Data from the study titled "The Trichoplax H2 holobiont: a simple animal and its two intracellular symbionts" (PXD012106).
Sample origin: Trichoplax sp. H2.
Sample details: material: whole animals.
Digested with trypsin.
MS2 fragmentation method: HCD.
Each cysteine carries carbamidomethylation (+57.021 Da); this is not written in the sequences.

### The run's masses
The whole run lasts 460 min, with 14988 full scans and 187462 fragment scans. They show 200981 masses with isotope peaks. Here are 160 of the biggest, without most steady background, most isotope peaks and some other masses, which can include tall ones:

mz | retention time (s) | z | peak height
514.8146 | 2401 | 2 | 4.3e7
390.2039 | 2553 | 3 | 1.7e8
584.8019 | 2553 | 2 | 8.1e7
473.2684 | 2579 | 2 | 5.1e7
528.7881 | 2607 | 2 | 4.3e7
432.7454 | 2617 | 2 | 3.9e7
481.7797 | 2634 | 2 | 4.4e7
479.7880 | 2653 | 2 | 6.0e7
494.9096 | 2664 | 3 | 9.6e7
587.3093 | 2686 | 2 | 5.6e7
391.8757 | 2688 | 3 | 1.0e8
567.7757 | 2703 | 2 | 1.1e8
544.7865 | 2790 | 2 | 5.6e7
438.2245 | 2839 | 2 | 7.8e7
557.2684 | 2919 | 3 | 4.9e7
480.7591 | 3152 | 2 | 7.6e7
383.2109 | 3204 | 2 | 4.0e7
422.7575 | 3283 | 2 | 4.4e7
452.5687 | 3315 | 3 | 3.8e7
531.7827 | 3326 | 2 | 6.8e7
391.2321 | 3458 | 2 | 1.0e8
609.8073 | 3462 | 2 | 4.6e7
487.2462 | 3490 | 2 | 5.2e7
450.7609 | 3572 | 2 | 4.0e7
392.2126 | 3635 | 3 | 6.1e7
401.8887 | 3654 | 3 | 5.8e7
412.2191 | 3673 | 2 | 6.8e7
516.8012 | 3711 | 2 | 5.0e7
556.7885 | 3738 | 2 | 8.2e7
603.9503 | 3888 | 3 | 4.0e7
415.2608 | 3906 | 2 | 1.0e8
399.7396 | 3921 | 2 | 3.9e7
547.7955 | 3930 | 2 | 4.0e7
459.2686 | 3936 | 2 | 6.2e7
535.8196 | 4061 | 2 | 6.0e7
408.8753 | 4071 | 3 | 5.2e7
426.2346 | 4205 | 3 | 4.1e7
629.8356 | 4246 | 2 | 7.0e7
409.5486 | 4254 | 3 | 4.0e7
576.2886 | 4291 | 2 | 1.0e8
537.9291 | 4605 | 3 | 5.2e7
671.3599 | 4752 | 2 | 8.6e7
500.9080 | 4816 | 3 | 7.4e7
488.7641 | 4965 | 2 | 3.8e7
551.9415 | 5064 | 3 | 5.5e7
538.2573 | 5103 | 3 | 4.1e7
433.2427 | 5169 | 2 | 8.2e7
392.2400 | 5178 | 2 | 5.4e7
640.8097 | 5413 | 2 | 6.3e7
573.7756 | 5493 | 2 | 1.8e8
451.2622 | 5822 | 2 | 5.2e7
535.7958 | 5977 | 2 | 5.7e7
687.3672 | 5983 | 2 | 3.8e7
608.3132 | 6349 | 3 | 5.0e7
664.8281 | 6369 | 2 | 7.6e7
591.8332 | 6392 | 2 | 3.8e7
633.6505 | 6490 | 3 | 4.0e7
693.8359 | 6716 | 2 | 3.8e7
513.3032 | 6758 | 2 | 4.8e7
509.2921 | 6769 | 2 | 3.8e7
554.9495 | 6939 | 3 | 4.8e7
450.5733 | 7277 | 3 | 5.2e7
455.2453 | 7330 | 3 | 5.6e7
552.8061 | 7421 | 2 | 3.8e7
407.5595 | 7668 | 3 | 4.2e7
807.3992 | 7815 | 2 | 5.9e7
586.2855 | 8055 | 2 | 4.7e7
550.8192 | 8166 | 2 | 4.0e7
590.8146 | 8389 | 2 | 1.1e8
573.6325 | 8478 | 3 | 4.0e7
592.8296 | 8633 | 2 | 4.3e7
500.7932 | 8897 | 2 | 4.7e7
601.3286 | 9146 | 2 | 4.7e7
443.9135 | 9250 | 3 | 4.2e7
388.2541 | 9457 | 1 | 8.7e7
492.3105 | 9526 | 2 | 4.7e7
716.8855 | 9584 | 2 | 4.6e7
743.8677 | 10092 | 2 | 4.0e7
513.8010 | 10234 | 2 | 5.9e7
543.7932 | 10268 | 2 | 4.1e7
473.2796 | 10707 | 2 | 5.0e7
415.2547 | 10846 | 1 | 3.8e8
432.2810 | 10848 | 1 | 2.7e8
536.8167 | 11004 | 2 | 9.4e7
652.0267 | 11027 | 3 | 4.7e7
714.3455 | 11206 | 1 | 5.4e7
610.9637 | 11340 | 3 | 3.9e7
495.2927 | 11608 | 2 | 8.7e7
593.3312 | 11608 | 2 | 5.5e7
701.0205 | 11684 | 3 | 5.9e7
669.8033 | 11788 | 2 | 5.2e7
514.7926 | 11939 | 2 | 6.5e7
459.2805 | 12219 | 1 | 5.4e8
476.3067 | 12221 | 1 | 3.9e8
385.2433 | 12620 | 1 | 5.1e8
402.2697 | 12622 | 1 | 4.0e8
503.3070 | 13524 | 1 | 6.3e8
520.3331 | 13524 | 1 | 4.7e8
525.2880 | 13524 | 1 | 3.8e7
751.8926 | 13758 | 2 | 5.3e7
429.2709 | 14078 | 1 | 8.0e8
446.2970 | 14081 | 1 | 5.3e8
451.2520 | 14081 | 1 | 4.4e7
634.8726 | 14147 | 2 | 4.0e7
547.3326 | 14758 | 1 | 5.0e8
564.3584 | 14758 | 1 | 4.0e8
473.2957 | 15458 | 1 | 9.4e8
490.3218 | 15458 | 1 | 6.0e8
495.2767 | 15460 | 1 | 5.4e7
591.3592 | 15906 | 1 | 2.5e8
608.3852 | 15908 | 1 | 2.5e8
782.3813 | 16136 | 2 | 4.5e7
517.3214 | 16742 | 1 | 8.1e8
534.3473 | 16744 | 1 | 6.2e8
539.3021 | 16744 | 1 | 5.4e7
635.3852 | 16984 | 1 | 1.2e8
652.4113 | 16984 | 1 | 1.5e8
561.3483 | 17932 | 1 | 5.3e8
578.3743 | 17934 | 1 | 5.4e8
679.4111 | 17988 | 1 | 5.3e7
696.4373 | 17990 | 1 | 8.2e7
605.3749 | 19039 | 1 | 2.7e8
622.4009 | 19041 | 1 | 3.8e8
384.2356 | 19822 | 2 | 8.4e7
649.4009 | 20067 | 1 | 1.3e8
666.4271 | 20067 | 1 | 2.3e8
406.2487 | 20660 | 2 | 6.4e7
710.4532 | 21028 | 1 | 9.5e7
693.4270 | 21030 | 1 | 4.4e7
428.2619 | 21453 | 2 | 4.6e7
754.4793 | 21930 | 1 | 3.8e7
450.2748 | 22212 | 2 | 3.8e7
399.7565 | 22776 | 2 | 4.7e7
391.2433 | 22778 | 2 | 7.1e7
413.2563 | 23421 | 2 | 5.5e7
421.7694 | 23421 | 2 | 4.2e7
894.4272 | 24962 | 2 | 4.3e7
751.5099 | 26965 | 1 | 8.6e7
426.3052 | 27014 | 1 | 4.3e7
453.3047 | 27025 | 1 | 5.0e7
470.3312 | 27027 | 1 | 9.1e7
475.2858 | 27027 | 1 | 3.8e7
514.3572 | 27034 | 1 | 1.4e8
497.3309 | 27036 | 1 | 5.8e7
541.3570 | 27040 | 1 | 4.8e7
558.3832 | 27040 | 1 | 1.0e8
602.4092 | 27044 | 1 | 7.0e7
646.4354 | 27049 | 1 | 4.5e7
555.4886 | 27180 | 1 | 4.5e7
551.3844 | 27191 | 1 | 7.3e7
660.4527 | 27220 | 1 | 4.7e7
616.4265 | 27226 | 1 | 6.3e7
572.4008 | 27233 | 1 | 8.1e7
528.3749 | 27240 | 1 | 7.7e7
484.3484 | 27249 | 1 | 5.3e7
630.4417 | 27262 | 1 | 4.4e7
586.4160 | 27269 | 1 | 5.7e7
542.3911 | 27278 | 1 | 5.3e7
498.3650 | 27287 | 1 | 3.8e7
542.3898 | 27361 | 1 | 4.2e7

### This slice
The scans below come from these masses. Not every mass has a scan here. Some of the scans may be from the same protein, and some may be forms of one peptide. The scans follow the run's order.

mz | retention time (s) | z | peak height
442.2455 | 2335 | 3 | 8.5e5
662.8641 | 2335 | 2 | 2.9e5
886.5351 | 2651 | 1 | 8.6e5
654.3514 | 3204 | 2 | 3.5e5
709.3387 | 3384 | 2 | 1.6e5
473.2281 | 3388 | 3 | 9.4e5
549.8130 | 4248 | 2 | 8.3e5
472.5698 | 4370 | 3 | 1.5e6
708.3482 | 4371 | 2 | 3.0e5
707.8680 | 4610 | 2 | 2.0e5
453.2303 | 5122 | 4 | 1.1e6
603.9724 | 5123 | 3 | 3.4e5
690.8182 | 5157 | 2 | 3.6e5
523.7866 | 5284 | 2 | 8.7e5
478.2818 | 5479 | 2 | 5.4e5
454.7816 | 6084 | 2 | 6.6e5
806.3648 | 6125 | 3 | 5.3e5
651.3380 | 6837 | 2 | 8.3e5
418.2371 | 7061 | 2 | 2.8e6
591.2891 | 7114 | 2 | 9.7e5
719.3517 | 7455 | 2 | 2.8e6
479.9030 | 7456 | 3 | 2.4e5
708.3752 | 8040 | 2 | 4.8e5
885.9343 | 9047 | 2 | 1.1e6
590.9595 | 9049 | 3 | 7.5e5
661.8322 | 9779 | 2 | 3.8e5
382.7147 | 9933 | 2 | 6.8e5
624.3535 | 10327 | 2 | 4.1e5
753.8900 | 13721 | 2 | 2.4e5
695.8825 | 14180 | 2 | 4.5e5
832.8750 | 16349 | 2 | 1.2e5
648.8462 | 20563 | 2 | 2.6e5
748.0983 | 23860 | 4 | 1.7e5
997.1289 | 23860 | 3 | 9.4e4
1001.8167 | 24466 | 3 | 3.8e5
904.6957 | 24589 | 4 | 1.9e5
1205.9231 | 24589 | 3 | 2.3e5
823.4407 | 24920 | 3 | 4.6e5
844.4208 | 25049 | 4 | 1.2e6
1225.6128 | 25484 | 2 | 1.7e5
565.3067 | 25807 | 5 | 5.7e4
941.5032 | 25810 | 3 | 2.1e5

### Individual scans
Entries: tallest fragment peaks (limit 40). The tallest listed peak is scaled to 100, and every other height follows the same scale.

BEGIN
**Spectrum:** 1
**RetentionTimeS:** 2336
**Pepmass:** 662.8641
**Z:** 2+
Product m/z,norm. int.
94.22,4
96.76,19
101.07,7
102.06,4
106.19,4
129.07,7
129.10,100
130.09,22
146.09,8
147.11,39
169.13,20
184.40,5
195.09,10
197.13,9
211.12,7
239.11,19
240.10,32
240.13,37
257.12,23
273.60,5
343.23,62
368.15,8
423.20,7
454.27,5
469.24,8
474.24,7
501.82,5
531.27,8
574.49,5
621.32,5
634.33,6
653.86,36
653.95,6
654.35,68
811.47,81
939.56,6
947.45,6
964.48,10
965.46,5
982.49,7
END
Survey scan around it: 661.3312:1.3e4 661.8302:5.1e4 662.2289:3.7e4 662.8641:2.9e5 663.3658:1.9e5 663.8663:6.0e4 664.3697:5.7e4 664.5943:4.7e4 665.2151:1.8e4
Interpreted peaks: {"a1": 101.07, "imm. E": 102.06, "y1-H2O": 129.10, "y1-NH3": 130.09, "y1": 147.11, "internal PV-CO": 169.13, "internal PV": 197.13, "b2-H2O": 239.11, "b2-NH3": 240.10, "b2": 257.12, "y3": 343.23, "b3-H2O": 368.15, "y4-NH3": 454.27, "internal PTAAQ": 469.24, "b10-H2O++": 531.27, "parent-H2O++": 653.86, "parent-NH3++": 654.35, "y8": 811.47, "y9": 939.56, "b9-H2O": 964.48, "b9-NH3": 965.46, "b9": 982.49}
First choice: QQEKPTAAQPVK 0.90
From: Signal recognition particle subunit SRP72 (TRIADDRAFT_58632, B3S385, Trichoplax adhaerens)

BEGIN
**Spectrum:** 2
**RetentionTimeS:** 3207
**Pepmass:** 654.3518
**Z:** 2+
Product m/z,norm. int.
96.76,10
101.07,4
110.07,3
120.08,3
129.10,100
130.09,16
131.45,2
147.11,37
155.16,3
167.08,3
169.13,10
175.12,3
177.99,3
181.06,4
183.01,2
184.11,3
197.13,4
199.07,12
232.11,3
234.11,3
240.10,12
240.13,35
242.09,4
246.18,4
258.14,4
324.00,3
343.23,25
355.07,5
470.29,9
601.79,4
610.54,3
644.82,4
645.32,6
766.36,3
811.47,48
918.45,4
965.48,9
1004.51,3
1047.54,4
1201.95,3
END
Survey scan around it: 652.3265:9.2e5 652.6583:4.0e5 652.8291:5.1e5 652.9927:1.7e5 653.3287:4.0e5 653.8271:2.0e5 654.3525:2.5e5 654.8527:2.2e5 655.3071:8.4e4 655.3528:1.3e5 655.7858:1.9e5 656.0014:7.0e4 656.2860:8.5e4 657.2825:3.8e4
Against scan 1, the neutral mass is about 17.02 Da lighter. Shared peaks include that scan's y1, y3 and y8. Moved by the same mass: that scan's b2 to 240.10, b9 to 965.48.
Interpreted peaks: {"imm. Q": 101.07, "y1-H2O": 129.10, "y1-NH3": 130.09, "y1": 147.11, "b2": 240.10, "y2": 246.18, "y3": 343.23, "y9++": 470.29, "y8": 811.47, "b9": 965.48}
First choice: (pyro)-QQEKPTAAQPVK 0.99
From: Signal recognition particle subunit SRP72 (TRIADDRAFT_58632, B3S385, Trichoplax adhaerens)

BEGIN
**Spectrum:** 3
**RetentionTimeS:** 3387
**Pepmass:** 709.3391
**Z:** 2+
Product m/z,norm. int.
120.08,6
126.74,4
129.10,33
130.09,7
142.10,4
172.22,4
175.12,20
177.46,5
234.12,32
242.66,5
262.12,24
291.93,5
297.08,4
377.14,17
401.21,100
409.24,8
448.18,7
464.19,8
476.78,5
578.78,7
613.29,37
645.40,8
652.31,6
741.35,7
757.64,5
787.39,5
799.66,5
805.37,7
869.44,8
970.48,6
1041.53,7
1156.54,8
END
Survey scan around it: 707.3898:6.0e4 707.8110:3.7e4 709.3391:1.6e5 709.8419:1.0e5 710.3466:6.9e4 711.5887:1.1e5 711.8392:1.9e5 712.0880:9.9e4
Interpreted peaks: {"imm. F": 120.08, "y1": 175.12, "a2": 234.12, "b2": 262.12, "b3": 377.14, "y3": 401.21, "b4": 448.18, "y10++": 578.78, "y5": 613.29, "y11++": 652.31, "y6": 741.35, "b7": 805.37, "y7": 869.44, "y8": 970.48, "y9": 1041.53, "y10": 1156.54}
First choice: NFDATKQPDPER 0.99
From: Signal recognition particle subunit SRP72 (TRIADDRAFT_58632, B3S385, Trichoplax adhaerens)

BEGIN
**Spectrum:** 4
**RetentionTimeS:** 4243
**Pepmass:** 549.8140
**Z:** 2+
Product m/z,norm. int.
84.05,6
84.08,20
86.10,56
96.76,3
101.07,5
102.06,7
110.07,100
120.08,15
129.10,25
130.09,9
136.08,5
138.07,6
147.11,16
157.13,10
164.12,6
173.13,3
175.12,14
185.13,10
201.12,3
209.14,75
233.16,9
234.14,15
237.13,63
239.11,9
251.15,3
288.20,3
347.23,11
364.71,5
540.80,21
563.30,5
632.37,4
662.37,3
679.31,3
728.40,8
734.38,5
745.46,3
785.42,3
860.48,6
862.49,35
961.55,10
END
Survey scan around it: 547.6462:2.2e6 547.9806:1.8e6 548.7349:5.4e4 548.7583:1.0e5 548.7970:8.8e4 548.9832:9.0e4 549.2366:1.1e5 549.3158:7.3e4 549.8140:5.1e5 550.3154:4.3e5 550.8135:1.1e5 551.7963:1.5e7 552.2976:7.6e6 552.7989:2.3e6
Interpreted peaks: {"imm. E-H2O": 84.05, "imm. K-NH3": 84.08, "imm. L/I": 86.10, "imm. E": 102.06, "imm. H": 110.07, "y1-H2O": 129.10, "y1-NH3": 130.09, "y1": 147.11, "internal VT-CO": 173.13, "internal VT": 201.12, "a2": 209.14, "y2": 234.14, "b2": 237.13, "y3": 347.23, "y5": 563.30, "y6": 662.37, "b7-H2O": 734.38, "y8": 862.49, "y9": 961.55}
First choice: HVTVVSELSK 0.99
From: Vacuolar protein sorting-associated protein 45 (TRIADDRAFT_22566, B3RRU0, Trichoplax adhaerens)

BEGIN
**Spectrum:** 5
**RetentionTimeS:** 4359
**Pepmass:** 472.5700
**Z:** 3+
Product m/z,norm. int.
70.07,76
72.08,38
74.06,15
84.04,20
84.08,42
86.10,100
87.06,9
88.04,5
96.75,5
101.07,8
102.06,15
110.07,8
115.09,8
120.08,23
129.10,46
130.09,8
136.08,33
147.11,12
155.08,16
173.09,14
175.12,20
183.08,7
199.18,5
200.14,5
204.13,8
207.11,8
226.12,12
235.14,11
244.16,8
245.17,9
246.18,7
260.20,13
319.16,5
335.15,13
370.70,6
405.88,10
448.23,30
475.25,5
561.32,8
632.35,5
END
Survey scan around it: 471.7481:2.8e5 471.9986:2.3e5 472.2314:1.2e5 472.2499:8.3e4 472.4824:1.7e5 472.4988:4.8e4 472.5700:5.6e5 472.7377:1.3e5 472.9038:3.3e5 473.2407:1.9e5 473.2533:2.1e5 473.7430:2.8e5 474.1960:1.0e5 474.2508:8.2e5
Interpreted peaks: {"imm. P": 70.07, "imm. E-H2O": 84.04, "imm. K-NH3": 84.08, "imm. L/I": 86.10, "imm. D": 88.04, "imm. Q": 101.07, "a1": 102.06, "a2": 173.09, "y1": 175.12, "b2-H2O": 183.08, "internal PQ": 226.12, "y2": 335.15, "y10+++": 405.88, "y3": 448.23, "y4": 561.32, "y5": 632.35}
First choice: EAPQDKDALLCR 0.90
From: Signal recognition particle subunit SRP72 (TRIADDRAFT_58632, B3S385, Trichoplax adhaerens)

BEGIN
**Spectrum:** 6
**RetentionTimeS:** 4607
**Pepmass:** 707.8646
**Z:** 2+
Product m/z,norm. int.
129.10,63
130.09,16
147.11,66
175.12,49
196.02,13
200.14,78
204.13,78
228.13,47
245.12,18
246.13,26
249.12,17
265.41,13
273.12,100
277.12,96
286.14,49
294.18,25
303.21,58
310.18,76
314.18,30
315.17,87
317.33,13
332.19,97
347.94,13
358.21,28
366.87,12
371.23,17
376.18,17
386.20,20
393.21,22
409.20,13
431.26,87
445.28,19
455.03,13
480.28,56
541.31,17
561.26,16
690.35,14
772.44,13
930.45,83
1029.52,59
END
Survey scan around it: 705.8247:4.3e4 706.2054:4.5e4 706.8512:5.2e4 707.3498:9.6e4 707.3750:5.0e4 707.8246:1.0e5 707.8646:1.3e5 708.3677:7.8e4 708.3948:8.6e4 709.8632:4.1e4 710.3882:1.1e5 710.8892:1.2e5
Interpreted peaks: {"y1-H2O": 129.10, "y1-NH3": 130.09, "y1": 147.11, "y2": 204.13, "a3": 245.12, "b3": 273.12, "y3-H2O": 314.18, "y3-NH3": 315.17, "y3": 332.19, "a4": 358.21, "b4": 386.20, "y4": 445.28, "y8": 930.45, "y9": 1029.52}
First choice: SANIVNNQEIQGK 0.99
From: Integrator complex subunit 2 (TRIADDRAFT_18353, B3RJM0, Trichoplax adhaerens)

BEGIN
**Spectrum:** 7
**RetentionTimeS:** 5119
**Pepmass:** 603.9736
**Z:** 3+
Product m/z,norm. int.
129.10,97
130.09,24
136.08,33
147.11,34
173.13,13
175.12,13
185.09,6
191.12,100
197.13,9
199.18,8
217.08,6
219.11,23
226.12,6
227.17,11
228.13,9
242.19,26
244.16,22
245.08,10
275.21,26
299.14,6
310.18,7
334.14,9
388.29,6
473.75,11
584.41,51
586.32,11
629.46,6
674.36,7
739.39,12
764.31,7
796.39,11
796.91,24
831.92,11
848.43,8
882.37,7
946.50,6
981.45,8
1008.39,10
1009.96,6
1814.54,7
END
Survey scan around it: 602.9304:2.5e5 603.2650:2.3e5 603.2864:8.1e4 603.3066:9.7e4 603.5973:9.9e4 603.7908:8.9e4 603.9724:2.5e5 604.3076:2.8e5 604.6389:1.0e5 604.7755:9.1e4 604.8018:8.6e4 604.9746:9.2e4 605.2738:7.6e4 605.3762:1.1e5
Interpreted peaks: {"y1-H2O": 129.10, "y1-NH3": 130.09, "imm. Y": 136.08, "y1": 147.11, "a2": 191.12, "internal PV": 197.13, "internal DE-CO": 217.08, "b2": 219.11, "internal IK": 242.19, "internal DE": 245.08, "y2": 275.21, "b3": 334.14, "y3": 388.29, "y5": 584.41, "y12++": 674.36, "y14++": 796.39, "y15++": 831.92}
First choice: FADEGDYNKADPVIKK 0.99
From: Signal recognition particle subunit SRP72 (TRIADDRAFT_58632, B3S385, Trichoplax adhaerens)

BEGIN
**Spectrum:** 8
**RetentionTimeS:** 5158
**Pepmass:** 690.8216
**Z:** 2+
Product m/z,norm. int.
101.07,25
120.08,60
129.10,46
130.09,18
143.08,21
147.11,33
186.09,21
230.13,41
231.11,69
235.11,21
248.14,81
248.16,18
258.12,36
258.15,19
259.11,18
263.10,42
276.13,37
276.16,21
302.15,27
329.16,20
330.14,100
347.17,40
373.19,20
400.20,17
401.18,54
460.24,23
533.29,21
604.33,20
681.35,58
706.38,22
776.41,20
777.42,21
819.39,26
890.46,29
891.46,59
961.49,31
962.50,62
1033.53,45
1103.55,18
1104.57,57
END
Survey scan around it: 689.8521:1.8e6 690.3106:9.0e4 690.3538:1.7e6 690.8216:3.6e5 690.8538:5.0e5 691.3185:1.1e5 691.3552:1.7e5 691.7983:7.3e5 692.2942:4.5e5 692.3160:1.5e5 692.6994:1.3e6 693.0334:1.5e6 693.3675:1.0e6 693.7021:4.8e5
Interpreted peaks: {"imm. Q": 101.07, "imm. F": 120.08, "y1-H2O": 129.10, "y1-NH3": 130.09, "y1": 147.11, "a2": 235.11, "y2": 248.16, "b2": 263.10, "y4": 460.24}
First choice: FDVQTSDQPDTK 0.90
From: Arf-GAP domain-containing protein (TRIADDRAFT_57916, B3S240, Trichoplax adhaerens)
Probable second peptide in the scan: QFAAANATAGTVEK, charge 2, m/z 689.85; its peaks: y2 276.16, b3 347.17, y5 533.29, y6 604.33, y9 890.46, y10 961.49, b12 1103.55

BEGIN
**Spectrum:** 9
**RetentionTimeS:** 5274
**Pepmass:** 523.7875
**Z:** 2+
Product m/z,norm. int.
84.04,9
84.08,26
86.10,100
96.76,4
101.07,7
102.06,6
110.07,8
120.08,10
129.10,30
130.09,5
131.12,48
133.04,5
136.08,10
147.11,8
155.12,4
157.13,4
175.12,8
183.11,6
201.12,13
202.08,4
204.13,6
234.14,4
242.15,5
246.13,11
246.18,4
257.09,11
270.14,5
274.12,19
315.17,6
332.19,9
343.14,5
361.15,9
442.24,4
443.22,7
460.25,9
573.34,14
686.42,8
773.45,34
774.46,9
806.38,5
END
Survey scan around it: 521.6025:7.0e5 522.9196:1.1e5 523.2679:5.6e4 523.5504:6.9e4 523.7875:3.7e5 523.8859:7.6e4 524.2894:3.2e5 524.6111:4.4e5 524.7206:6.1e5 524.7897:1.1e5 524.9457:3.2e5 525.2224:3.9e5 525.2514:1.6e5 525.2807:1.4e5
Interpreted peaks: {"imm. Q-NH3": 84.04, "imm. K-NH3": 84.08, "imm. L/I": 86.10, "imm. Q": 101.07, "y1-H2O": 129.10, "y1-NH3": 130.09, "imm. C(cam)": 133.04, "y1": 147.11, "internal SL-H2O": 183.11, "internal SL": 201.12, "y2": 204.13, "internal IQ": 242.15, "a2": 246.13, "b2": 274.12, "y3-NH3": 315.17, "y3": 332.19, "b3-H2O": 343.14, "b3": 361.15, "y4-H2O": 442.24, "y4-NH3": 443.22, "y4": 460.25, "y5": 573.34, "y6": 686.42, "y7": 773.45}
First choice: LCSLIQQGK 0.99
From: Signal recognition particle subunit SRP72 (TRIADDRAFT_58632, B3S385, Trichoplax adhaerens)

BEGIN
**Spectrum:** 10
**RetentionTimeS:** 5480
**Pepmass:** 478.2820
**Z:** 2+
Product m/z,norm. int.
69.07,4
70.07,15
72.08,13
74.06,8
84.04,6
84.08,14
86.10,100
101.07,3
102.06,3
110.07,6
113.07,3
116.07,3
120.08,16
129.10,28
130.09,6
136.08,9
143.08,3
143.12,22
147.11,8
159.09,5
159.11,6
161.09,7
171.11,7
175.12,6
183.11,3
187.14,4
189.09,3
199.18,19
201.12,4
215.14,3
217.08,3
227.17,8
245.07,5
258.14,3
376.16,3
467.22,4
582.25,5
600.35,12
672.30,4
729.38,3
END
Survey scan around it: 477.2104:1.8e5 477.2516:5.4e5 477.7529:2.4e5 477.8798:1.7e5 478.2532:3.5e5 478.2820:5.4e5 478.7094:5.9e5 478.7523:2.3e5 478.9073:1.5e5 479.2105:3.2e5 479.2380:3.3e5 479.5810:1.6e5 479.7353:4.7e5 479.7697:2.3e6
Interpreted peaks: nothing assigned
First choice: unknown

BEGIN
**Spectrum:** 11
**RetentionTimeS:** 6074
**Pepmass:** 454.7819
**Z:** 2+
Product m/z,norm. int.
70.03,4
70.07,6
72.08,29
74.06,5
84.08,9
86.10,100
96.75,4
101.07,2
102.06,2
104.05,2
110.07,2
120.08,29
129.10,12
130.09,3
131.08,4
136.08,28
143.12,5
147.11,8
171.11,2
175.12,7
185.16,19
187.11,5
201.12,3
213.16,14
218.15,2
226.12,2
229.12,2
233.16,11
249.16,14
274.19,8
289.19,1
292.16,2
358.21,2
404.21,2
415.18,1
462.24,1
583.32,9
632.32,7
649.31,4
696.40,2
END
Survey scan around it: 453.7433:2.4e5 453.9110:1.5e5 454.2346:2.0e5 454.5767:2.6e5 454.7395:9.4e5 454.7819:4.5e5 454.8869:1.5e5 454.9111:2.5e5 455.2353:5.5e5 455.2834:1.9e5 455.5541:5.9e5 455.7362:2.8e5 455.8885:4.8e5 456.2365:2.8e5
Interpreted peaks: {"imm. P": 70.07, "imm. V": 72.08, "imm. K-NH3": 84.08, "imm. L/I": 86.10, "imm. Q": 101.07, "y1-H2O": 129.10, "y1-NH3": 130.09, "y1": 147.11, "a2": 185.16, "b2": 213.16, "internal PQ": 226.12, "y6++": 292.16, "y4": 358.21, "y6": 583.32, "y7": 696.40}
First choice: LVLPQGGPK 0.95
From: Sterol carrier protein 2 (TRIADDRAFT_59384, B3S4X7, Trichoplax adhaerens)

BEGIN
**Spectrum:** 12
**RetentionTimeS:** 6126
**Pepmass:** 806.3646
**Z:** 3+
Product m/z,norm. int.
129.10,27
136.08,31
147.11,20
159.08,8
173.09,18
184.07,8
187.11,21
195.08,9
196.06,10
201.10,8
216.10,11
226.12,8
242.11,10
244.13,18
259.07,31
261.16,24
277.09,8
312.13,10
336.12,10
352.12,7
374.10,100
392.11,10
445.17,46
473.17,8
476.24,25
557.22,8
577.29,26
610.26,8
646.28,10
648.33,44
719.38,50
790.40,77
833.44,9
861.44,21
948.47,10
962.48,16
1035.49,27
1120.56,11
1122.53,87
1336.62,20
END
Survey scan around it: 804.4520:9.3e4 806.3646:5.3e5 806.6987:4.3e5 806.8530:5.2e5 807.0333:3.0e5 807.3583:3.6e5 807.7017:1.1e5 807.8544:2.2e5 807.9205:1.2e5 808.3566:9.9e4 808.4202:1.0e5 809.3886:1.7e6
Interpreted peaks: {"y1-H2O": 129.10, "imm. Y": 136.08, "y1": 147.11, "internal AS": 159.08, "internal TA": 173.09, "b3-H2O": 184.07, "internal SQ": 216.10, "y2-NH3": 244.13, "y2": 261.16, "b4-H2O": 312.13, "internal GYD": 336.12, "y4": 476.24, "y5": 577.29, "b8": 646.28, "y6": 648.33, "y8": 790.40, "y9": 861.44, "y12": 1120.56}
First choice: GGSQGSTASSAGYDASATAAAATSQNK 0.90
From: Signal recognition particle subunit SRP72 (TRIADDRAFT_58632, B3S385, Trichoplax adhaerens)

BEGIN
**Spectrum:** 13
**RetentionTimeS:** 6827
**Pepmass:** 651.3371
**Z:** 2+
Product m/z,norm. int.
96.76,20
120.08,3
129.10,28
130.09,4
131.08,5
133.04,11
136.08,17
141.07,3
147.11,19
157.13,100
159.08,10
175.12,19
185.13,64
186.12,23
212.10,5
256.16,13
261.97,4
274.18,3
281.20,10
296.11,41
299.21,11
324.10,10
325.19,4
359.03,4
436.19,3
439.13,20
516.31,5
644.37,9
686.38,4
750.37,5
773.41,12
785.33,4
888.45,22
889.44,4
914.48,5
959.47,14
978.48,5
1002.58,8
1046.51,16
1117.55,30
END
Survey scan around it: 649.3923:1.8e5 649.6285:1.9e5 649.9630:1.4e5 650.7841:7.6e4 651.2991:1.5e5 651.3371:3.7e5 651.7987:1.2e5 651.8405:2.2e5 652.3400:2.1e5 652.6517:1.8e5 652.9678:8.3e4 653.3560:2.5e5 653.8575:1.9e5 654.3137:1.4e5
Interpreted peaks: {"internal AS-CO": 131.08, "internal AS-H2O": 141.07, "a2": 157.13, "internal AS": 159.08, "y1": 175.12, "b2": 185.13, "b3": 256.16, "y2": 274.18, "b4-H2O": 325.19, "y4": 516.31, "y5": 644.37, "y6": 773.41, "y7": 888.45, "y8": 959.47, "y9": 1046.51, "y10": 1117.55}
First choice: AIASADEQELVR 0.99
From: Vacuolar protein sorting-associated protein 45 (TRIADDRAFT_22566, B3RRU0, Trichoplax adhaerens)

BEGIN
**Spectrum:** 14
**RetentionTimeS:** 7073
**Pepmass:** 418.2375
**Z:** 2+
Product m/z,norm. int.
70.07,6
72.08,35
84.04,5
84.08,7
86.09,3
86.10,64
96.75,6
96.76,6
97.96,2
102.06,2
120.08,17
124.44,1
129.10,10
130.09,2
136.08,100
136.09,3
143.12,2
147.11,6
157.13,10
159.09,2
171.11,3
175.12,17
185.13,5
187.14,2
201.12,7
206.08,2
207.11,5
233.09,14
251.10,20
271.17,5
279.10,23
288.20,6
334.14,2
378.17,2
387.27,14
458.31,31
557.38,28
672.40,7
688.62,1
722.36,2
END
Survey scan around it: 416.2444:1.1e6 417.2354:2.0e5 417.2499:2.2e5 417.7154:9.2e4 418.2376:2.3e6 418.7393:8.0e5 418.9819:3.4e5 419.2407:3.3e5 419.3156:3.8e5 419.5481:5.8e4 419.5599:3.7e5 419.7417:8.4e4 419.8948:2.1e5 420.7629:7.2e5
Interpreted peaks: nothing assigned
First choice: unidentified

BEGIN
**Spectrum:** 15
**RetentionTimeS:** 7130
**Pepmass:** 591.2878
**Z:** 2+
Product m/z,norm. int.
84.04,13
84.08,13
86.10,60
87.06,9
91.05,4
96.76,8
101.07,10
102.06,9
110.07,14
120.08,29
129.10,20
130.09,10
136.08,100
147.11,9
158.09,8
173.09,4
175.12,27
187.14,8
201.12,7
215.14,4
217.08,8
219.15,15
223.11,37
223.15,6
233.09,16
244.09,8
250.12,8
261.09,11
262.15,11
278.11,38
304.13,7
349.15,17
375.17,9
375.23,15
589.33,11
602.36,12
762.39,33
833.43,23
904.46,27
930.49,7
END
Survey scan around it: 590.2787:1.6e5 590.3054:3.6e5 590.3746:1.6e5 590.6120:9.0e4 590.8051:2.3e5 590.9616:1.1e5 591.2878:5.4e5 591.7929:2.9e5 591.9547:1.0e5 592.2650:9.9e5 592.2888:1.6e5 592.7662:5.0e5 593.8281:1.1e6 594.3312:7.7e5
Interpreted peaks: {"imm. L/I": 86.10, "imm. N": 87.06, "imm. Y": 136.08, "y1-NH3": 158.09, "y1": 175.12, "internal LS": 201.12, "a2": 250.12, "b2-NH3": 261.09, "y2": 262.15, "b2": 278.11, "b3": 349.15, "y3": 375.23, "y5": 602.36, "y6": 762.39, "y7": 833.43, "y8": 904.46}
First choice: YNAACNLLSR 0.99
From: Signal recognition particle subunit SRP72 (TRIADDRAFT_58632, B3S385, Trichoplax adhaerens)

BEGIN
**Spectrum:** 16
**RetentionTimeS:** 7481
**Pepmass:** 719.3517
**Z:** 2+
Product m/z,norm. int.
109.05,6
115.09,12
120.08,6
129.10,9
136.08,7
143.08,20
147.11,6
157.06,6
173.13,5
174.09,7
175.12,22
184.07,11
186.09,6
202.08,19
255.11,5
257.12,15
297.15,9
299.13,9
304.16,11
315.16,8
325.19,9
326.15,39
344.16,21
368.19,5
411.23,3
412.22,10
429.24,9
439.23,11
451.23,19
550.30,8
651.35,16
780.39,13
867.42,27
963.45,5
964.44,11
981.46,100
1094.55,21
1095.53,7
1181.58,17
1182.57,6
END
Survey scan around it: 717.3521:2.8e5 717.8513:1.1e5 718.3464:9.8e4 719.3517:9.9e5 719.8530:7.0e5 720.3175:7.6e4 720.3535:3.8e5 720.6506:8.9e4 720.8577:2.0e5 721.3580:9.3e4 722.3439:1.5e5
Interpreted peaks: {"a2": 115.09, "imm. F": 120.08, "b2": 143.08, "internal NS-CO": 174.09, "y1": 175.12, "internal NS-H2O": 184.07, "internal AN": 186.09, "internal NS": 202.08, "b3": 257.12, "internal NSI-H2O": 297.15, "y2": 304.16, "internal NSI": 315.16, "b4-H2O": 326.15, "b4": 344.16, "b5-H2O": 439.23, "y3": 451.23, "y4": 550.30, "y5": 651.35, "y6": 780.39, "y7": 867.42, "y8-H2O": 963.45, "y8-NH3": 964.44, "y8": 981.46, "y9": 1094.55, "y10": 1181.58}
First choice: AANSINSETVFER 0.99
From: Sterol carrier protein 2 (TRIADDRAFT_59384, B3S4X7, Trichoplax adhaerens)

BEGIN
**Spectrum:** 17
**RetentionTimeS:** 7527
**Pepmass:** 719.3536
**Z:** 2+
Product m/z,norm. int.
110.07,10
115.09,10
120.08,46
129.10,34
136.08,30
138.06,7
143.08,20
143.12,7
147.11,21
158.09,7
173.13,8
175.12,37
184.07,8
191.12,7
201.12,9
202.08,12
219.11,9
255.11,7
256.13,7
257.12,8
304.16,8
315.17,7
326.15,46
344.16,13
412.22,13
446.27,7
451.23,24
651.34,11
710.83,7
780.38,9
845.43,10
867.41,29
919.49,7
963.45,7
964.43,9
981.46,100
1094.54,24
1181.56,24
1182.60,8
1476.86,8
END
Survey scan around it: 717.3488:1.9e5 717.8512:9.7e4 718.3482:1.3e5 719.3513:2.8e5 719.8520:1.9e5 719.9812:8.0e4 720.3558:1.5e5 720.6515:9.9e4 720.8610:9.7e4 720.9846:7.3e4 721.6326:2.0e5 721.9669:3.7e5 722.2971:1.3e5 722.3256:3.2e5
Same precursor as scan 16. The peaks in common include that scan's y2, y3, y5, y6, y7, y8, y9 and y10.
Interpreted peaks: {"a2": 115.09, "imm. F": 120.08, "b2": 143.08, "y1-NH3": 158.09, "internal SI-CO": 173.13, "y1": 175.12, "internal NS-H2O": 184.07, "internal SI": 201.12, "internal NS": 202.08, "b3": 257.12, "y2": 304.16, "internal NSI": 315.17, "b4-H2O": 326.15, "b4": 344.16, "y3": 451.23, "y5": 651.34, "parent-NH3++": 710.83, "y6": 780.38, "y7": 867.41, "y8-H2O": 963.45, "y8-NH3": 964.43, "y8": 981.46, "y9": 1094.54, "y10": 1181.56}
First choice: AANSINSETVFER 0.99
From: Sterol carrier protein 2 (TRIADDRAFT_59384, B3S4X7, Trichoplax adhaerens)

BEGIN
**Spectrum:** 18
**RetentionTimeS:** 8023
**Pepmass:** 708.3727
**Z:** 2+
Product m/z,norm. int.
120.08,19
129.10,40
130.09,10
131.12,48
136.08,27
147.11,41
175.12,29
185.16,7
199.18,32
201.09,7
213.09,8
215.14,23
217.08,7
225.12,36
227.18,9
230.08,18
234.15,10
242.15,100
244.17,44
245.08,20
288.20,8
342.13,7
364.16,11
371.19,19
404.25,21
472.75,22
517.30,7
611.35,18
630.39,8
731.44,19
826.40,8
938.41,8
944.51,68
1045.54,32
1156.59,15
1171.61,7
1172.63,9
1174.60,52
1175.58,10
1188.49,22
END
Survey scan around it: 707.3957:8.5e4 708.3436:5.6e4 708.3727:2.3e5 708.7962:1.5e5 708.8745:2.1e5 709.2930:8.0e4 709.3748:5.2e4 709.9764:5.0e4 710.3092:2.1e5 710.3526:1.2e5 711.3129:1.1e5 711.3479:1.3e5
Interpreted peaks: {"y1-H2O": 129.10, "y1-NH3": 130.09, "y1": 147.11, "b2-NH3": 225.12, "y2": 234.15, "b2": 242.15, "b3": 371.19, "y4": 404.25, "y9++": 472.75, "y9": 944.51, "y10": 1045.54, "y11-H2O": 1156.59, "y11": 1174.60}
First choice: LQETPSQLDGLSK 0.99
From: Cyclin-like domain-containing protein (TRIADDRAFT_37896, B3S094, Trichoplax adhaerens)

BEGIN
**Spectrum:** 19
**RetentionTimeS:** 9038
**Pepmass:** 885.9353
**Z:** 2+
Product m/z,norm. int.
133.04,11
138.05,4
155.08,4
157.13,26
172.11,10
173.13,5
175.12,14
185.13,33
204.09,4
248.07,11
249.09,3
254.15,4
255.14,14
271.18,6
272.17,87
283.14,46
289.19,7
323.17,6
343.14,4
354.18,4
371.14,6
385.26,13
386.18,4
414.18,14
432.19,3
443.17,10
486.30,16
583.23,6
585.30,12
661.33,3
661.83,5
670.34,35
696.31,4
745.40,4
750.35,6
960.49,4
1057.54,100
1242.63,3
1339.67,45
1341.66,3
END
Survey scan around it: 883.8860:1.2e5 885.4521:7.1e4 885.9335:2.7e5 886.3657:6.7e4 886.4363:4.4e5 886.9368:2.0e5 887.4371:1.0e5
Interpreted peaks: {"imm. C(cam)": 133.04, "internal PG": 155.08, "a2": 157.13, "y1": 175.12, "b2": 185.13, "internal SC": 248.07, "b3-H2O": 254.15, "y2-NH3": 255.14, "y2": 272.17, "internal PGQ": 283.14, "y3": 385.26, "b4-H2O": 414.18, "b4": 432.19, "internal CPGQ": 443.17, "y4": 486.30, "y12-H2O++": 661.33, "y12-NH3++": 661.83, "y12++": 670.34, "b7-H2O": 696.31, "y6": 745.40, "y13++": 750.35, "y8": 960.49, "y9": 1057.54, "y11": 1242.63, "y12": 1339.67}
First choice: ALSCPGQPTNCVTIPR 0.99
From: Mothers against decapentaplegic homolog (TRIADDRAFT_50301, B3RY25, Trichoplax adhaerens)

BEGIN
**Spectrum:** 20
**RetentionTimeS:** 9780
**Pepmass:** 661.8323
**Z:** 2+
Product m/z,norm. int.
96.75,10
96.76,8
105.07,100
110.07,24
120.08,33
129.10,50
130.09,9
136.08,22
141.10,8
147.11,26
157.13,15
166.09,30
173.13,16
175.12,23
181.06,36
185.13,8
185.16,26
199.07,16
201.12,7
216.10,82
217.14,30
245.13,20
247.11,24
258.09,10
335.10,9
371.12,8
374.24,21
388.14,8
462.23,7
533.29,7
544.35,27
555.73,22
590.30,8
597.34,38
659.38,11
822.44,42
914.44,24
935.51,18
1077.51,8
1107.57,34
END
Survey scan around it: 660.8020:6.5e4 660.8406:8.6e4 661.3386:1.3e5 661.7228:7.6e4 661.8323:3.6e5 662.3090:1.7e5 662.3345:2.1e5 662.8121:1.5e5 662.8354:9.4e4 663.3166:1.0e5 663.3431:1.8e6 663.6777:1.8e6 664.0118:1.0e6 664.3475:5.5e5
Interpreted peaks: {"y1-H2O": 129.10, "y1-NH3": 130.09, "imm. Y": 136.08, "y1": 147.11, "b2-NH3": 199.07, "b2": 216.10, "b4-NH3": 371.12, "y3": 374.24, "b4": 388.14, "y5": 544.35, "y6": 659.38, "y7": 822.44, "y8": 935.51, "y10": 1107.57}
First choice: SQGDIYDGINIK 0.99
From: Arf-GAP domain-containing protein (TRIADDRAFT_57916, B3S240, Trichoplax adhaerens)

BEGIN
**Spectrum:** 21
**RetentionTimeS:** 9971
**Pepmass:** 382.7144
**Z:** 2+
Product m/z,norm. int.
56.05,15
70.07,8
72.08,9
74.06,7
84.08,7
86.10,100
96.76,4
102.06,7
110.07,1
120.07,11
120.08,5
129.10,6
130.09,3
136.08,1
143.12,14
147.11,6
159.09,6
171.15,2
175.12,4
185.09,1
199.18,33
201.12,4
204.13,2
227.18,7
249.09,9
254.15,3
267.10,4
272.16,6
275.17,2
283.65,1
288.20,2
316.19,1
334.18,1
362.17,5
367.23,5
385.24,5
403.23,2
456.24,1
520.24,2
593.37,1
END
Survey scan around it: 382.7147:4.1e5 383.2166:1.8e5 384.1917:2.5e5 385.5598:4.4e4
Interpreted peaks: nothing assigned
First choice: unknown

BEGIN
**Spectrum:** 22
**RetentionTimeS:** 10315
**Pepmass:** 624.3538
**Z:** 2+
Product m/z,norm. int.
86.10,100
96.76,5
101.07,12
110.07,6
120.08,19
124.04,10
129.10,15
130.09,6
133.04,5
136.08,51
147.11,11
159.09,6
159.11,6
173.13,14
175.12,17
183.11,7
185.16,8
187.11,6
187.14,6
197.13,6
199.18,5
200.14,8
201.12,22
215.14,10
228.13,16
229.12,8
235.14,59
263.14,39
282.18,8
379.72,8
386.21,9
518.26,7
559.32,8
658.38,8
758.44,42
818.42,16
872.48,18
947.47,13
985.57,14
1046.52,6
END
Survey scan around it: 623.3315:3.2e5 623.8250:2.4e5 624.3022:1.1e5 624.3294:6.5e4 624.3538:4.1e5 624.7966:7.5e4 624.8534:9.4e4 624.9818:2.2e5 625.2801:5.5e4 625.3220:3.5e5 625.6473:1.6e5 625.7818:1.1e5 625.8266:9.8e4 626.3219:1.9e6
Interpreted peaks: {"imm. L/I": 86.10, "y1-H2O": 129.10, "y1-NH3": 130.09, "imm. Y": 136.08, "y1": 147.11, "internal IN-CO": 200.14, "internal IN": 228.13, "a2": 235.14, "b2": 263.14, "y8++": 379.72, "y8": 758.44, "y9": 872.48, "y10": 985.57}
First choice: YVINPSGGLISK 0.90
From: Sterol carrier protein 2 (TRIADDRAFT_59384, B3S4X7, Trichoplax adhaerens)
Probable second peptide in the scan: LSVECVELAAR, charge 2, m/z 623.82; its peaks: y1 175.12, b2 201.12, y5 559.32, y6 658.38, y7 818.42, y9 1046.52

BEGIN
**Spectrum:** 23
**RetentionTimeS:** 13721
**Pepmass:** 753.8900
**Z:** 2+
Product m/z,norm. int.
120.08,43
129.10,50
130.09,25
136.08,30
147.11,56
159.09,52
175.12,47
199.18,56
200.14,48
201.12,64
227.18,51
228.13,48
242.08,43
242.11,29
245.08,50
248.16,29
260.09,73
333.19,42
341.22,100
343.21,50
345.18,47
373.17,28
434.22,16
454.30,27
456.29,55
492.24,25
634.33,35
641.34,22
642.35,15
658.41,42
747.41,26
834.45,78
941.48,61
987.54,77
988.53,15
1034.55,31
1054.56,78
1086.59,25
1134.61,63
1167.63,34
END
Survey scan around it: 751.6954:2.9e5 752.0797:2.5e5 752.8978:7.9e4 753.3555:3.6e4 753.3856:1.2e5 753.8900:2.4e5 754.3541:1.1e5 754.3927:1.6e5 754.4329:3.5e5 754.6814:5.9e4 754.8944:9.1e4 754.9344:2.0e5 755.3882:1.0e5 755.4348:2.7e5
Interpreted peaks: {"imm. F": 120.08, "y1-H2O": 129.10, "y1-NH3": 130.09, "y1": 147.11, "b3-H2O": 242.08, "y2": 248.16, "b3": 260.09, "a4": 345.18, "b4": 373.17, "y6": 658.41, "y10": 987.54, "y11": 1134.61}
First choice: GSDIFGGNTPLSITK 0.90
From: Vacuolar protein sorting-associated protein 45 (TRIADDRAFT_22566, B3RRU0, Trichoplax adhaerens)
Probable second peptide in the scan: LINIINNAADIPAR, charge 2, m/z 754.43; its peaks: y1 175.12, b2 227.18, b3 341.22, y3 343.21, b4 454.30, y6 642.35, y9 941.48, y10 1054.56

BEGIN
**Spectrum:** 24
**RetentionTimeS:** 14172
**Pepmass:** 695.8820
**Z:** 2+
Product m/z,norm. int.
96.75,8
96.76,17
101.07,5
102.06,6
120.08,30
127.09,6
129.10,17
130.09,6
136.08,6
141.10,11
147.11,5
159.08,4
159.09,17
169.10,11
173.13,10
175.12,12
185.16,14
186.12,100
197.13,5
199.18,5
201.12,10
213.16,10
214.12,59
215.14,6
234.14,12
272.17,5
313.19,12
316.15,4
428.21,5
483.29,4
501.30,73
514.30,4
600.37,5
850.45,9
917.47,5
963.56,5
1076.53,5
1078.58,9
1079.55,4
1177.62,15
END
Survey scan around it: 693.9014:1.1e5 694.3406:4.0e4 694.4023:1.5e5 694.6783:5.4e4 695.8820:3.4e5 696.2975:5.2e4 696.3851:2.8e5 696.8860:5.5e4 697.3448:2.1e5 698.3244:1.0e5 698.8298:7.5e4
Interpreted peaks: {"y1-H2O": 129.10, "y1-NH3": 130.09, "imm. Y": 136.08, "y1": 147.11, "internal LS-CO": 173.13, "a2": 186.12, "internal VP": 197.13, "internal LS": 201.12, "b2": 214.12, "y2": 234.14, "b3": 313.19, "internal DLS": 316.15, "b4": 428.21, "y5-H2O": 483.29, "y5": 501.30, "y6": 600.37, "y9": 963.56, "y10": 1078.58}
First choice: NVVDLSYVPGISK 0.99
From: Vacuolar protein sorting-associated protein 45 (TRIADDRAFT_22566, B3RRU0, Trichoplax adhaerens)

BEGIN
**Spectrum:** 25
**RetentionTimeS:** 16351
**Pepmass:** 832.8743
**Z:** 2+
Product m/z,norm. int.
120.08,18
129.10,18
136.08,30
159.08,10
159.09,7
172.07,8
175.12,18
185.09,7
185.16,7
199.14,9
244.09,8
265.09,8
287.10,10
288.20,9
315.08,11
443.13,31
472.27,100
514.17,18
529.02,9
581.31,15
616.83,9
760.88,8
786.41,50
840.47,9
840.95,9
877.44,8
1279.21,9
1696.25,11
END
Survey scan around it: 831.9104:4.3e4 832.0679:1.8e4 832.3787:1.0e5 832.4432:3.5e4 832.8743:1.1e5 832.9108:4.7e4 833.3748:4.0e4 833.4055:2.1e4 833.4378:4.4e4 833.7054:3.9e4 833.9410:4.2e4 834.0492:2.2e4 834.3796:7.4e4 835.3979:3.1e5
Interpreted peaks: nothing assigned
First choice: none found

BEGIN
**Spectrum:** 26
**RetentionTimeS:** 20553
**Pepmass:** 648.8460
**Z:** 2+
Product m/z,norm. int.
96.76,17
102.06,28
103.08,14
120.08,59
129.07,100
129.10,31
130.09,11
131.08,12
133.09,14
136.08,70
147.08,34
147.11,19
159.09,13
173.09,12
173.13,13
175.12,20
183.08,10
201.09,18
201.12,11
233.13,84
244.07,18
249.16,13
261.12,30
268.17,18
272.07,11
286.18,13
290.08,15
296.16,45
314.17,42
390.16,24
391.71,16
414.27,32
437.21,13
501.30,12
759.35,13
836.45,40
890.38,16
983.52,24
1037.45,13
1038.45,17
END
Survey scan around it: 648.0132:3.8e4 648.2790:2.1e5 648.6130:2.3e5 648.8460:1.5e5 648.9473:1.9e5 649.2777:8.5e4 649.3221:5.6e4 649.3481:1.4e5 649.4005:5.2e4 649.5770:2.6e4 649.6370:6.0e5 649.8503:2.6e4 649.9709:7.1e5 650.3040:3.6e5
Interpreted peaks: {"imm. F": 120.08, "y1-H2O": 129.10, "y1-NH3": 130.09, "y1": 147.11, "a2": 173.09, "b2-H2O": 183.08, "b2": 201.09, "internal PAV": 268.17, "a3": 286.18, "b3-H2O": 296.16, "b3": 314.17, "y4": 414.27, "y5": 501.30, "y8": 836.45, "y9": 983.52}
First choice: (ac)-ASLFSFTSPAVK 0.99
From: Mothers against decapentaplegic homolog (TRIADDRAFT_50301, B3RY25, Trichoplax adhaerens)

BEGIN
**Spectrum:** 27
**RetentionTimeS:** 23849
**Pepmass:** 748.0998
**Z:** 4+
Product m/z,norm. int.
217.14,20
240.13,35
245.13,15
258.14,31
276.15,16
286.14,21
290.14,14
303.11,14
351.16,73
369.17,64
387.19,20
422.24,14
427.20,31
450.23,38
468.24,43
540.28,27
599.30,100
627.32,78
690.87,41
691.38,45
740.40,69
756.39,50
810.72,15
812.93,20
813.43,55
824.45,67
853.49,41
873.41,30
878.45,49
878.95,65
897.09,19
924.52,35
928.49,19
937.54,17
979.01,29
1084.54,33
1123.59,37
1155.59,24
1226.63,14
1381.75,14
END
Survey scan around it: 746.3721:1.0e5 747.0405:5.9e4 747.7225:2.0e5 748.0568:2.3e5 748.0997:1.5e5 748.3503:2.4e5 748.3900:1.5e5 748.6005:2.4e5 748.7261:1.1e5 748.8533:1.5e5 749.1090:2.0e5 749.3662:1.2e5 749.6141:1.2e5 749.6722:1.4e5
Interpreted peaks: {"y2": 290.14, "internal AAC": 303.11, "y3": 427.20, "y4": 540.28, "y5": 627.32, "y6": 740.40, "y21+++": 810.72, "y7": 853.49, "y8": 924.52, "y9": 1084.54, "y10": 1155.59, "y11": 1226.63}
First choice: NSQDDFENERETNLAAACALLSIHDR 0.90
From: Signal recognition particle subunit SRP72 (TRIADDRAFT_58632, B3S385, Trichoplax adhaerens)
Probable second peptide in the scan: EGVTVMLMGTVGELPKPPEEK, charge 3, m/z 747.72; its peaks: y2 276.15, b3 286.14, b4 387.19, y5 599.30, y7 824.45, y8 937.54, y10 1123.59

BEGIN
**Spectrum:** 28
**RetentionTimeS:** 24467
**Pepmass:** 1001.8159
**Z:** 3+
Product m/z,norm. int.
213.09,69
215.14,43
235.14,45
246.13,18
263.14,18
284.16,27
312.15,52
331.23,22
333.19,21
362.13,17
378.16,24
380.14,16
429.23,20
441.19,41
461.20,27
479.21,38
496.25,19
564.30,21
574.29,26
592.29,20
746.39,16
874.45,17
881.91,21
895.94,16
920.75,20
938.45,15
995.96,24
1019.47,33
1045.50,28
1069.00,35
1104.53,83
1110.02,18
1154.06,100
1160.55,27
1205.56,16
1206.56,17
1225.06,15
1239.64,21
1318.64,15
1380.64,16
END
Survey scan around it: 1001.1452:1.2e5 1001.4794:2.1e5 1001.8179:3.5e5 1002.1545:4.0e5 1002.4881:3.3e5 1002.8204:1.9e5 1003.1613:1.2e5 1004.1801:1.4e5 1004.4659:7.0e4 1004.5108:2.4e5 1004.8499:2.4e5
Interpreted peaks: {"a2": 215.14, "internal PDV": 312.15, "y3": 333.19, "internal PDVE": 441.19, "y4": 496.25, "y6": 746.39, "y7": 874.45, "y15++": 881.91, "y16++": 938.45, "y17++": 995.96, "y18++": 1045.50, "y19++": 1110.02, "y20++": 1160.55, "y10": 1205.56, "y10 iso1": 1206.56, "y21++": 1225.06, "y11": 1318.64, "y24++": 1380.64}
First choice: ELPDVETEVDIDVDN(deam)LEMAQHLYSAR at M+1 0.90
From: Signal recognition particle subunit SRP72 (TRIADDRAFT_58632, B3S385, Trichoplax adhaerens)

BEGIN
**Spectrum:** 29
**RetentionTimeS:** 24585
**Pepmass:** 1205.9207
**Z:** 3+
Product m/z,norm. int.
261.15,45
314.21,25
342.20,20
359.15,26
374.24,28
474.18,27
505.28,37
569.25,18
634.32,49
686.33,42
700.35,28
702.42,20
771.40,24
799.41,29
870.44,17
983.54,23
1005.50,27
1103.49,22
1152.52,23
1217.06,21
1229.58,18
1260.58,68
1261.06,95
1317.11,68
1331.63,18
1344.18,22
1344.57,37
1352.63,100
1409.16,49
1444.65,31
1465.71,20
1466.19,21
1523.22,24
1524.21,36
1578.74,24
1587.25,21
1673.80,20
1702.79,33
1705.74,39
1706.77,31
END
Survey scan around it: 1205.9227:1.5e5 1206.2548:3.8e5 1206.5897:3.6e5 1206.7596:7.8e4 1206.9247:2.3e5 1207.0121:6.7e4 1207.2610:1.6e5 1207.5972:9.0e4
Interpreted peaks: {"y2": 261.15, "b3": 314.21, "internal DLL": 342.20, "internal TEQ": 359.15, "y3": 374.24, "internal TEQD": 474.18, "y4": 505.28, "y5": 634.32, "b6": 686.33, "b7": 799.41, "b9": 983.54, "y9": 1005.50, "y20++": 1152.52, "y21++": 1217.06, "y11": 1229.58, "y22++": 1260.58, "y23++": 1317.11, "y24++": 1352.63, "y25++": 1409.16, "y26++": 1465.71, "y27++": 1523.22, "y28-NH3++": 1578.74, "y28++": 1587.25, "y15": 1705.74}
First choice: IVTEQDLLALSEVEQEISCQTSHSNAVEMINK 0.99
From: Vacuolar protein sorting-associated protein 45 (TRIADDRAFT_22566, B3RRU0, Trichoplax adhaerens)

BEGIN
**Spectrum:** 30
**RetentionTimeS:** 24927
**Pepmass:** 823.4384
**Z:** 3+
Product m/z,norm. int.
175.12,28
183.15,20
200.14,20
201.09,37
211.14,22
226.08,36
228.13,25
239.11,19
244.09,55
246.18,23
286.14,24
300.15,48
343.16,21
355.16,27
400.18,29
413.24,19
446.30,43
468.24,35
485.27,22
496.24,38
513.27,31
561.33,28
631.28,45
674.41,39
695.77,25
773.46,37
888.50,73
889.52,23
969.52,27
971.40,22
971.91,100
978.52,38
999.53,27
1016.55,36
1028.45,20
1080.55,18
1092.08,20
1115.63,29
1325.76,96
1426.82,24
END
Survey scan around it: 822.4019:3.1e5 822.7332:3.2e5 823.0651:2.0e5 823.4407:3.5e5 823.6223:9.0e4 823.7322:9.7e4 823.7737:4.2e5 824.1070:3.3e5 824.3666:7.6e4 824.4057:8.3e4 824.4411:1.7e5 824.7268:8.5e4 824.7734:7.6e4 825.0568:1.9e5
Interpreted peaks: {"internal PL-CO": 183.15, "internal NI-CO": 200.14, "internal PL": 211.14, "internal EN-H2O": 226.08, "internal NI": 228.13, "internal HT": 239.11, "internal EN": 244.09, "y2": 246.18, "b3": 286.14, "internal VEN": 343.16, "b4": 400.18, "y4": 446.30, "a5": 485.27, "b5-NH3": 496.24, "b5": 513.27, "y5": 561.33, "y6": 674.41, "y8": 888.50, "y17-H2O++": 969.52, "y17++": 978.52, "y9-NH3": 999.53, "y9": 1016.55, "y19++": 1092.08, "y10": 1115.63, "y12": 1325.76, "y13": 1426.82}
First choice: GVENIYTQHTPLVQDVLDSLVK 0.99
From: Vacuolar protein sorting-associated protein 45 (TRIADDRAFT_22566, B3RRU0, Trichoplax adhaerens)

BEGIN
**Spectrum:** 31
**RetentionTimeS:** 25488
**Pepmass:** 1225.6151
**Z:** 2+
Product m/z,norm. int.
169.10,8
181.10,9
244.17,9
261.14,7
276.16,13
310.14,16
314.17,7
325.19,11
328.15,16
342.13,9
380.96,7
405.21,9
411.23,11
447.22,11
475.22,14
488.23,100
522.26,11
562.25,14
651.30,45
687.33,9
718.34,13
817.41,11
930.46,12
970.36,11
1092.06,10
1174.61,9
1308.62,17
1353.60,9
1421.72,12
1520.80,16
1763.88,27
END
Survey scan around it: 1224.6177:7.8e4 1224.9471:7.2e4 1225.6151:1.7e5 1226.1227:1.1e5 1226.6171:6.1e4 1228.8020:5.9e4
Interpreted peaks: {"y2": 276.16, "internal PTE-H2O": 310.14, "internal PTE": 328.15, "internal PDE": 342.13, "b4": 411.23, "internal PTEF": 475.22, "y4": 488.23, "b5-H2O": 522.26, "internal PTEFS": 562.25, "y5": 651.30, "b6": 687.33, "b9": 930.46, "y11": 1308.62, "y12": 1421.72, "y13": 1520.80, "y16": 1763.88}
First choice: (ac)-AVPTEFSGVVLSLENTIYPDEK 0.90
From: Cyclin-like domain-containing protein (TRIADDRAFT_37896, B3S094, Trichoplax adhaerens)

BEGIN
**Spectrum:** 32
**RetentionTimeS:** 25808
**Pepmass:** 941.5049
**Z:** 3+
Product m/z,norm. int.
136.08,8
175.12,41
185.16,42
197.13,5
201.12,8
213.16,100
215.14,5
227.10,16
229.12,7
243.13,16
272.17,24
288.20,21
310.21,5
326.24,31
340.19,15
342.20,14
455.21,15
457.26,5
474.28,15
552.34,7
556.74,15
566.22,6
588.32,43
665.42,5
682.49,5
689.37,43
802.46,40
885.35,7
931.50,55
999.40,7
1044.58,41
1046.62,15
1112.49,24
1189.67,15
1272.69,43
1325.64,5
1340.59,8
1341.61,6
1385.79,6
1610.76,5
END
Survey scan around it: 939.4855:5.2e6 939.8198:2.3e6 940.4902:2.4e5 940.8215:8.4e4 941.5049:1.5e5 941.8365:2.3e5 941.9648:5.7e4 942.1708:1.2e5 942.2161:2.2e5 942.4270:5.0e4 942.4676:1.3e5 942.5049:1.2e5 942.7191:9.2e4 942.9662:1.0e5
Interpreted peaks: {"y1": 175.12, "a2": 185.16, "internal LT-H2O": 197.13, "internal ID-CO": 201.12, "b2": 213.16, "internal LT": 215.14, "internal PE": 227.10, "internal ID": 229.12, "internal EI": 243.13, "y2": 288.20, "b3": 326.24, "internal IPE": 340.19, "internal LID": 342.20, "internal PEID": 455.21, "y3-NH3": 457.26, "y3": 474.28, "b5": 552.34, "y4": 588.32, "b6": 665.42, "y5": 689.37, "y6": 802.46, "y7": 931.50, "y8": 1044.58, "y10": 1272.69}
First choice: VLIPEIDSNNDNLIDILELTNWIR 0.99
From: Reticulocalbin-3 (TRIADDRAFT_20674, B3RNP2, Trichoplax adhaerens)

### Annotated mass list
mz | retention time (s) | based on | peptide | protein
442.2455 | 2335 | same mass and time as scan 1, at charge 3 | QQEKPTAAQPVK | Signal recognition particle subunit SRP72 (B3S385)
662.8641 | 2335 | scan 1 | QQEKPTAAQPVK | Signal recognition particle subunit SRP72 (B3S385)
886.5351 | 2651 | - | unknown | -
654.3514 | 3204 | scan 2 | (pyro)-QQEKPTAAQPVK | Signal recognition particle subunit SRP72 (B3S385)
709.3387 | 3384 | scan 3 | NFDATKQPDPER | Signal recognition particle subunit SRP72 (B3S385)
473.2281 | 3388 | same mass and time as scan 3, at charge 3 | NFDATKQPDPER | Signal recognition particle subunit SRP72 (B3S385)
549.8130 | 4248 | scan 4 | HVTVVSELSK | Vacuolar protein sorting-associated protein 45 (B3RRU0)
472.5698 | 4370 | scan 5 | EAPQDKDALLCR | Signal recognition particle subunit SRP72 (B3S385)
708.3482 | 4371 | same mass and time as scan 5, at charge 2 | EAPQDKDALLCR | Signal recognition particle subunit SRP72 (B3S385)
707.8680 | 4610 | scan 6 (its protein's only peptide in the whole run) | SANIVNNQEIQGK | Integrator complex subunit 2 (B3RJM0) (rests on one peptide)
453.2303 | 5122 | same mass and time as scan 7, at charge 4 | FADEGDYNKADPVIKK | Signal recognition particle subunit SRP72 (B3S385)
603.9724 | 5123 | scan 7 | FADEGDYNKADPVIKK | Signal recognition particle subunit SRP72 (B3S385)
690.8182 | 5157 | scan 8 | FDVQTSDQPDTK | Arf-GAP domain-containing protein (B3S240)
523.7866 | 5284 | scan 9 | LCSLIQQGK | Signal recognition particle subunit SRP72 (B3S385)
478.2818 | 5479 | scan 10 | unknown | -
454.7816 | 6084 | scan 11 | LVLPQGGPK | Sterol carrier protein 2 (B3S4X7)
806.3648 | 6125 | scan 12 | GGSQGSTASSAGYDASATAAAATSQNK | Signal recognition particle subunit SRP72 (B3S385)
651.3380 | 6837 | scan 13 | AIASADEQELVR | Vacuolar protein sorting-associated protein 45 (B3RRU0)
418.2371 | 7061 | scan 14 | unknown | -
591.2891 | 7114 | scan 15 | YNAACNLLSR | Signal recognition particle subunit SRP72 (B3S385)
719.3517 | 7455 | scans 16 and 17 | AANSINSETVFER | Sterol carrier protein 2 (B3S4X7)
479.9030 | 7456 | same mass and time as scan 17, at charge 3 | AANSINSETVFER | Sterol carrier protein 2 (B3S4X7)
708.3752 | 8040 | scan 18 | LQETPSQLDGLSK | Cyclin-like domain-containing protein (B3S094)
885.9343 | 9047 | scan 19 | ALSCPGQPTNCVTIPR | Mothers against decapentaplegic homolog (B3RY25)
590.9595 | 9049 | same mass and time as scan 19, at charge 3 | ALSCPGQPTNCVTIPR | Mothers against decapentaplegic homolog (B3RY25)
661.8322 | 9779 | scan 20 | SQGDIYDGINIK | Arf-GAP domain-containing protein (B3S240)
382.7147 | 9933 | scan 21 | unknown | -
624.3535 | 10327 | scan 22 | YVINPSGGLISK | Sterol carrier protein 2 (B3S4X7)
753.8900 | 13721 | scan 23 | GSDIFGGNTPLSITK | Vacuolar protein sorting-associated protein 45 (B3RRU0)
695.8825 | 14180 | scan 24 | NVVDLSYVPGISK | Vacuolar protein sorting-associated protein 45 (B3RRU0)
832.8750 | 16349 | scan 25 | unknown | -
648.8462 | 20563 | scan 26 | (ac)-ASLFSFTSPAVK | Mothers against decapentaplegic homolog (B3RY25)
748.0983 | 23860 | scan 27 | NSQDDFENERETNLAAACALLSIHDR | Signal recognition particle subunit SRP72 (B3S385)
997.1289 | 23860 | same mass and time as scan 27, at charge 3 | NSQDDFENERETNLAAACALLSIHDR | Signal recognition particle subunit SRP72 (B3S385)
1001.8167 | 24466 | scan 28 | ELPDVETEVDIDVDN(deam)LEMAQHLYSAR at M+1 | Signal recognition particle subunit SRP72 (B3S385)
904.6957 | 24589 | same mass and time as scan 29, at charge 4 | IVTEQDLLALSEVEQEISCQTSHSNAVEMINK | Vacuolar protein sorting-associated protein 45 (B3RRU0)
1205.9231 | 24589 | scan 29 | IVTEQDLLALSEVEQEISCQTSHSNAVEMINK | Vacuolar protein sorting-associated protein 45 (B3RRU0)
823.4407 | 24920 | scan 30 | GVENIYTQHTPLVQDVLDSLVK | Vacuolar protein sorting-associated protein 45 (B3RRU0)
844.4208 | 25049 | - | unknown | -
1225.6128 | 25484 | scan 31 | (ac)-AVPTEFSGVVLSLENTIYPDEK | Cyclin-like domain-containing protein (B3S094)
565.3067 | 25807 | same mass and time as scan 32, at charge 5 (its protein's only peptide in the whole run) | VLIPEIDSNNDNLIDILELTNWIR | Reticulocalbin-3 (B3RNP2) (rests on one peptide)
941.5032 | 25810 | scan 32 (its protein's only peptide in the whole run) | VLIPEIDSNNDNLIDILELTNWIR | Reticulocalbin-3 (B3RNP2) (rests on one peptide)

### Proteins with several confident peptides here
- Scans 1, 2, 3, 5, 7, 9, 12, 15, 27 and 28: 9 peptides of Signal recognition particle subunit SRP72 (TRIADDRAFT_58632, B3S385, Trichoplax adhaerens). These scans cover residues 21-36, 40-60, 138-163, 174-183, 448-473, 511-522, 543-569 and 579-590 of its 605 residues.
- Scans 4, 13, 23, 24, 29 and 30: 6 peptides of Vacuolar protein sorting-associated protein 45 (TRIADDRAFT_22566, B3RRU0, Trichoplax adhaerens). These scans cover residues 109-120, 245-257, 330-371, 435-449 and 457-478 of its 548 residues.
- Scans 8 and 20: 2 peptides of Arf-GAP domain-containing protein (TRIADDRAFT_57916, B3S240, Trichoplax adhaerens). These scans cover residues 89-100 and 370-381 of its 455 residues.
- Scans 11, 16, 17 and 22: 3 peptides of Sterol carrier protein 2 (TRIADDRAFT_59384, B3S4X7, Trichoplax adhaerens). These scans cover residues 336-347, 413-425 and 523-531 of its 534 residues.
- Scans 18 and 31: 2 peptides of Cyclin-like domain-containing protein (TRIADDRAFT_37896, B3S094, Trichoplax adhaerens). These scans cover residues 2-36 of its 268 residues.
- Scans 19 and 26: 2 peptides of Mothers against decapentaplegic homolog (TRIADDRAFT_50301, B3RY25, Trichoplax adhaerens). These scans cover residues 2-13 and 52-67 of its 430 residues.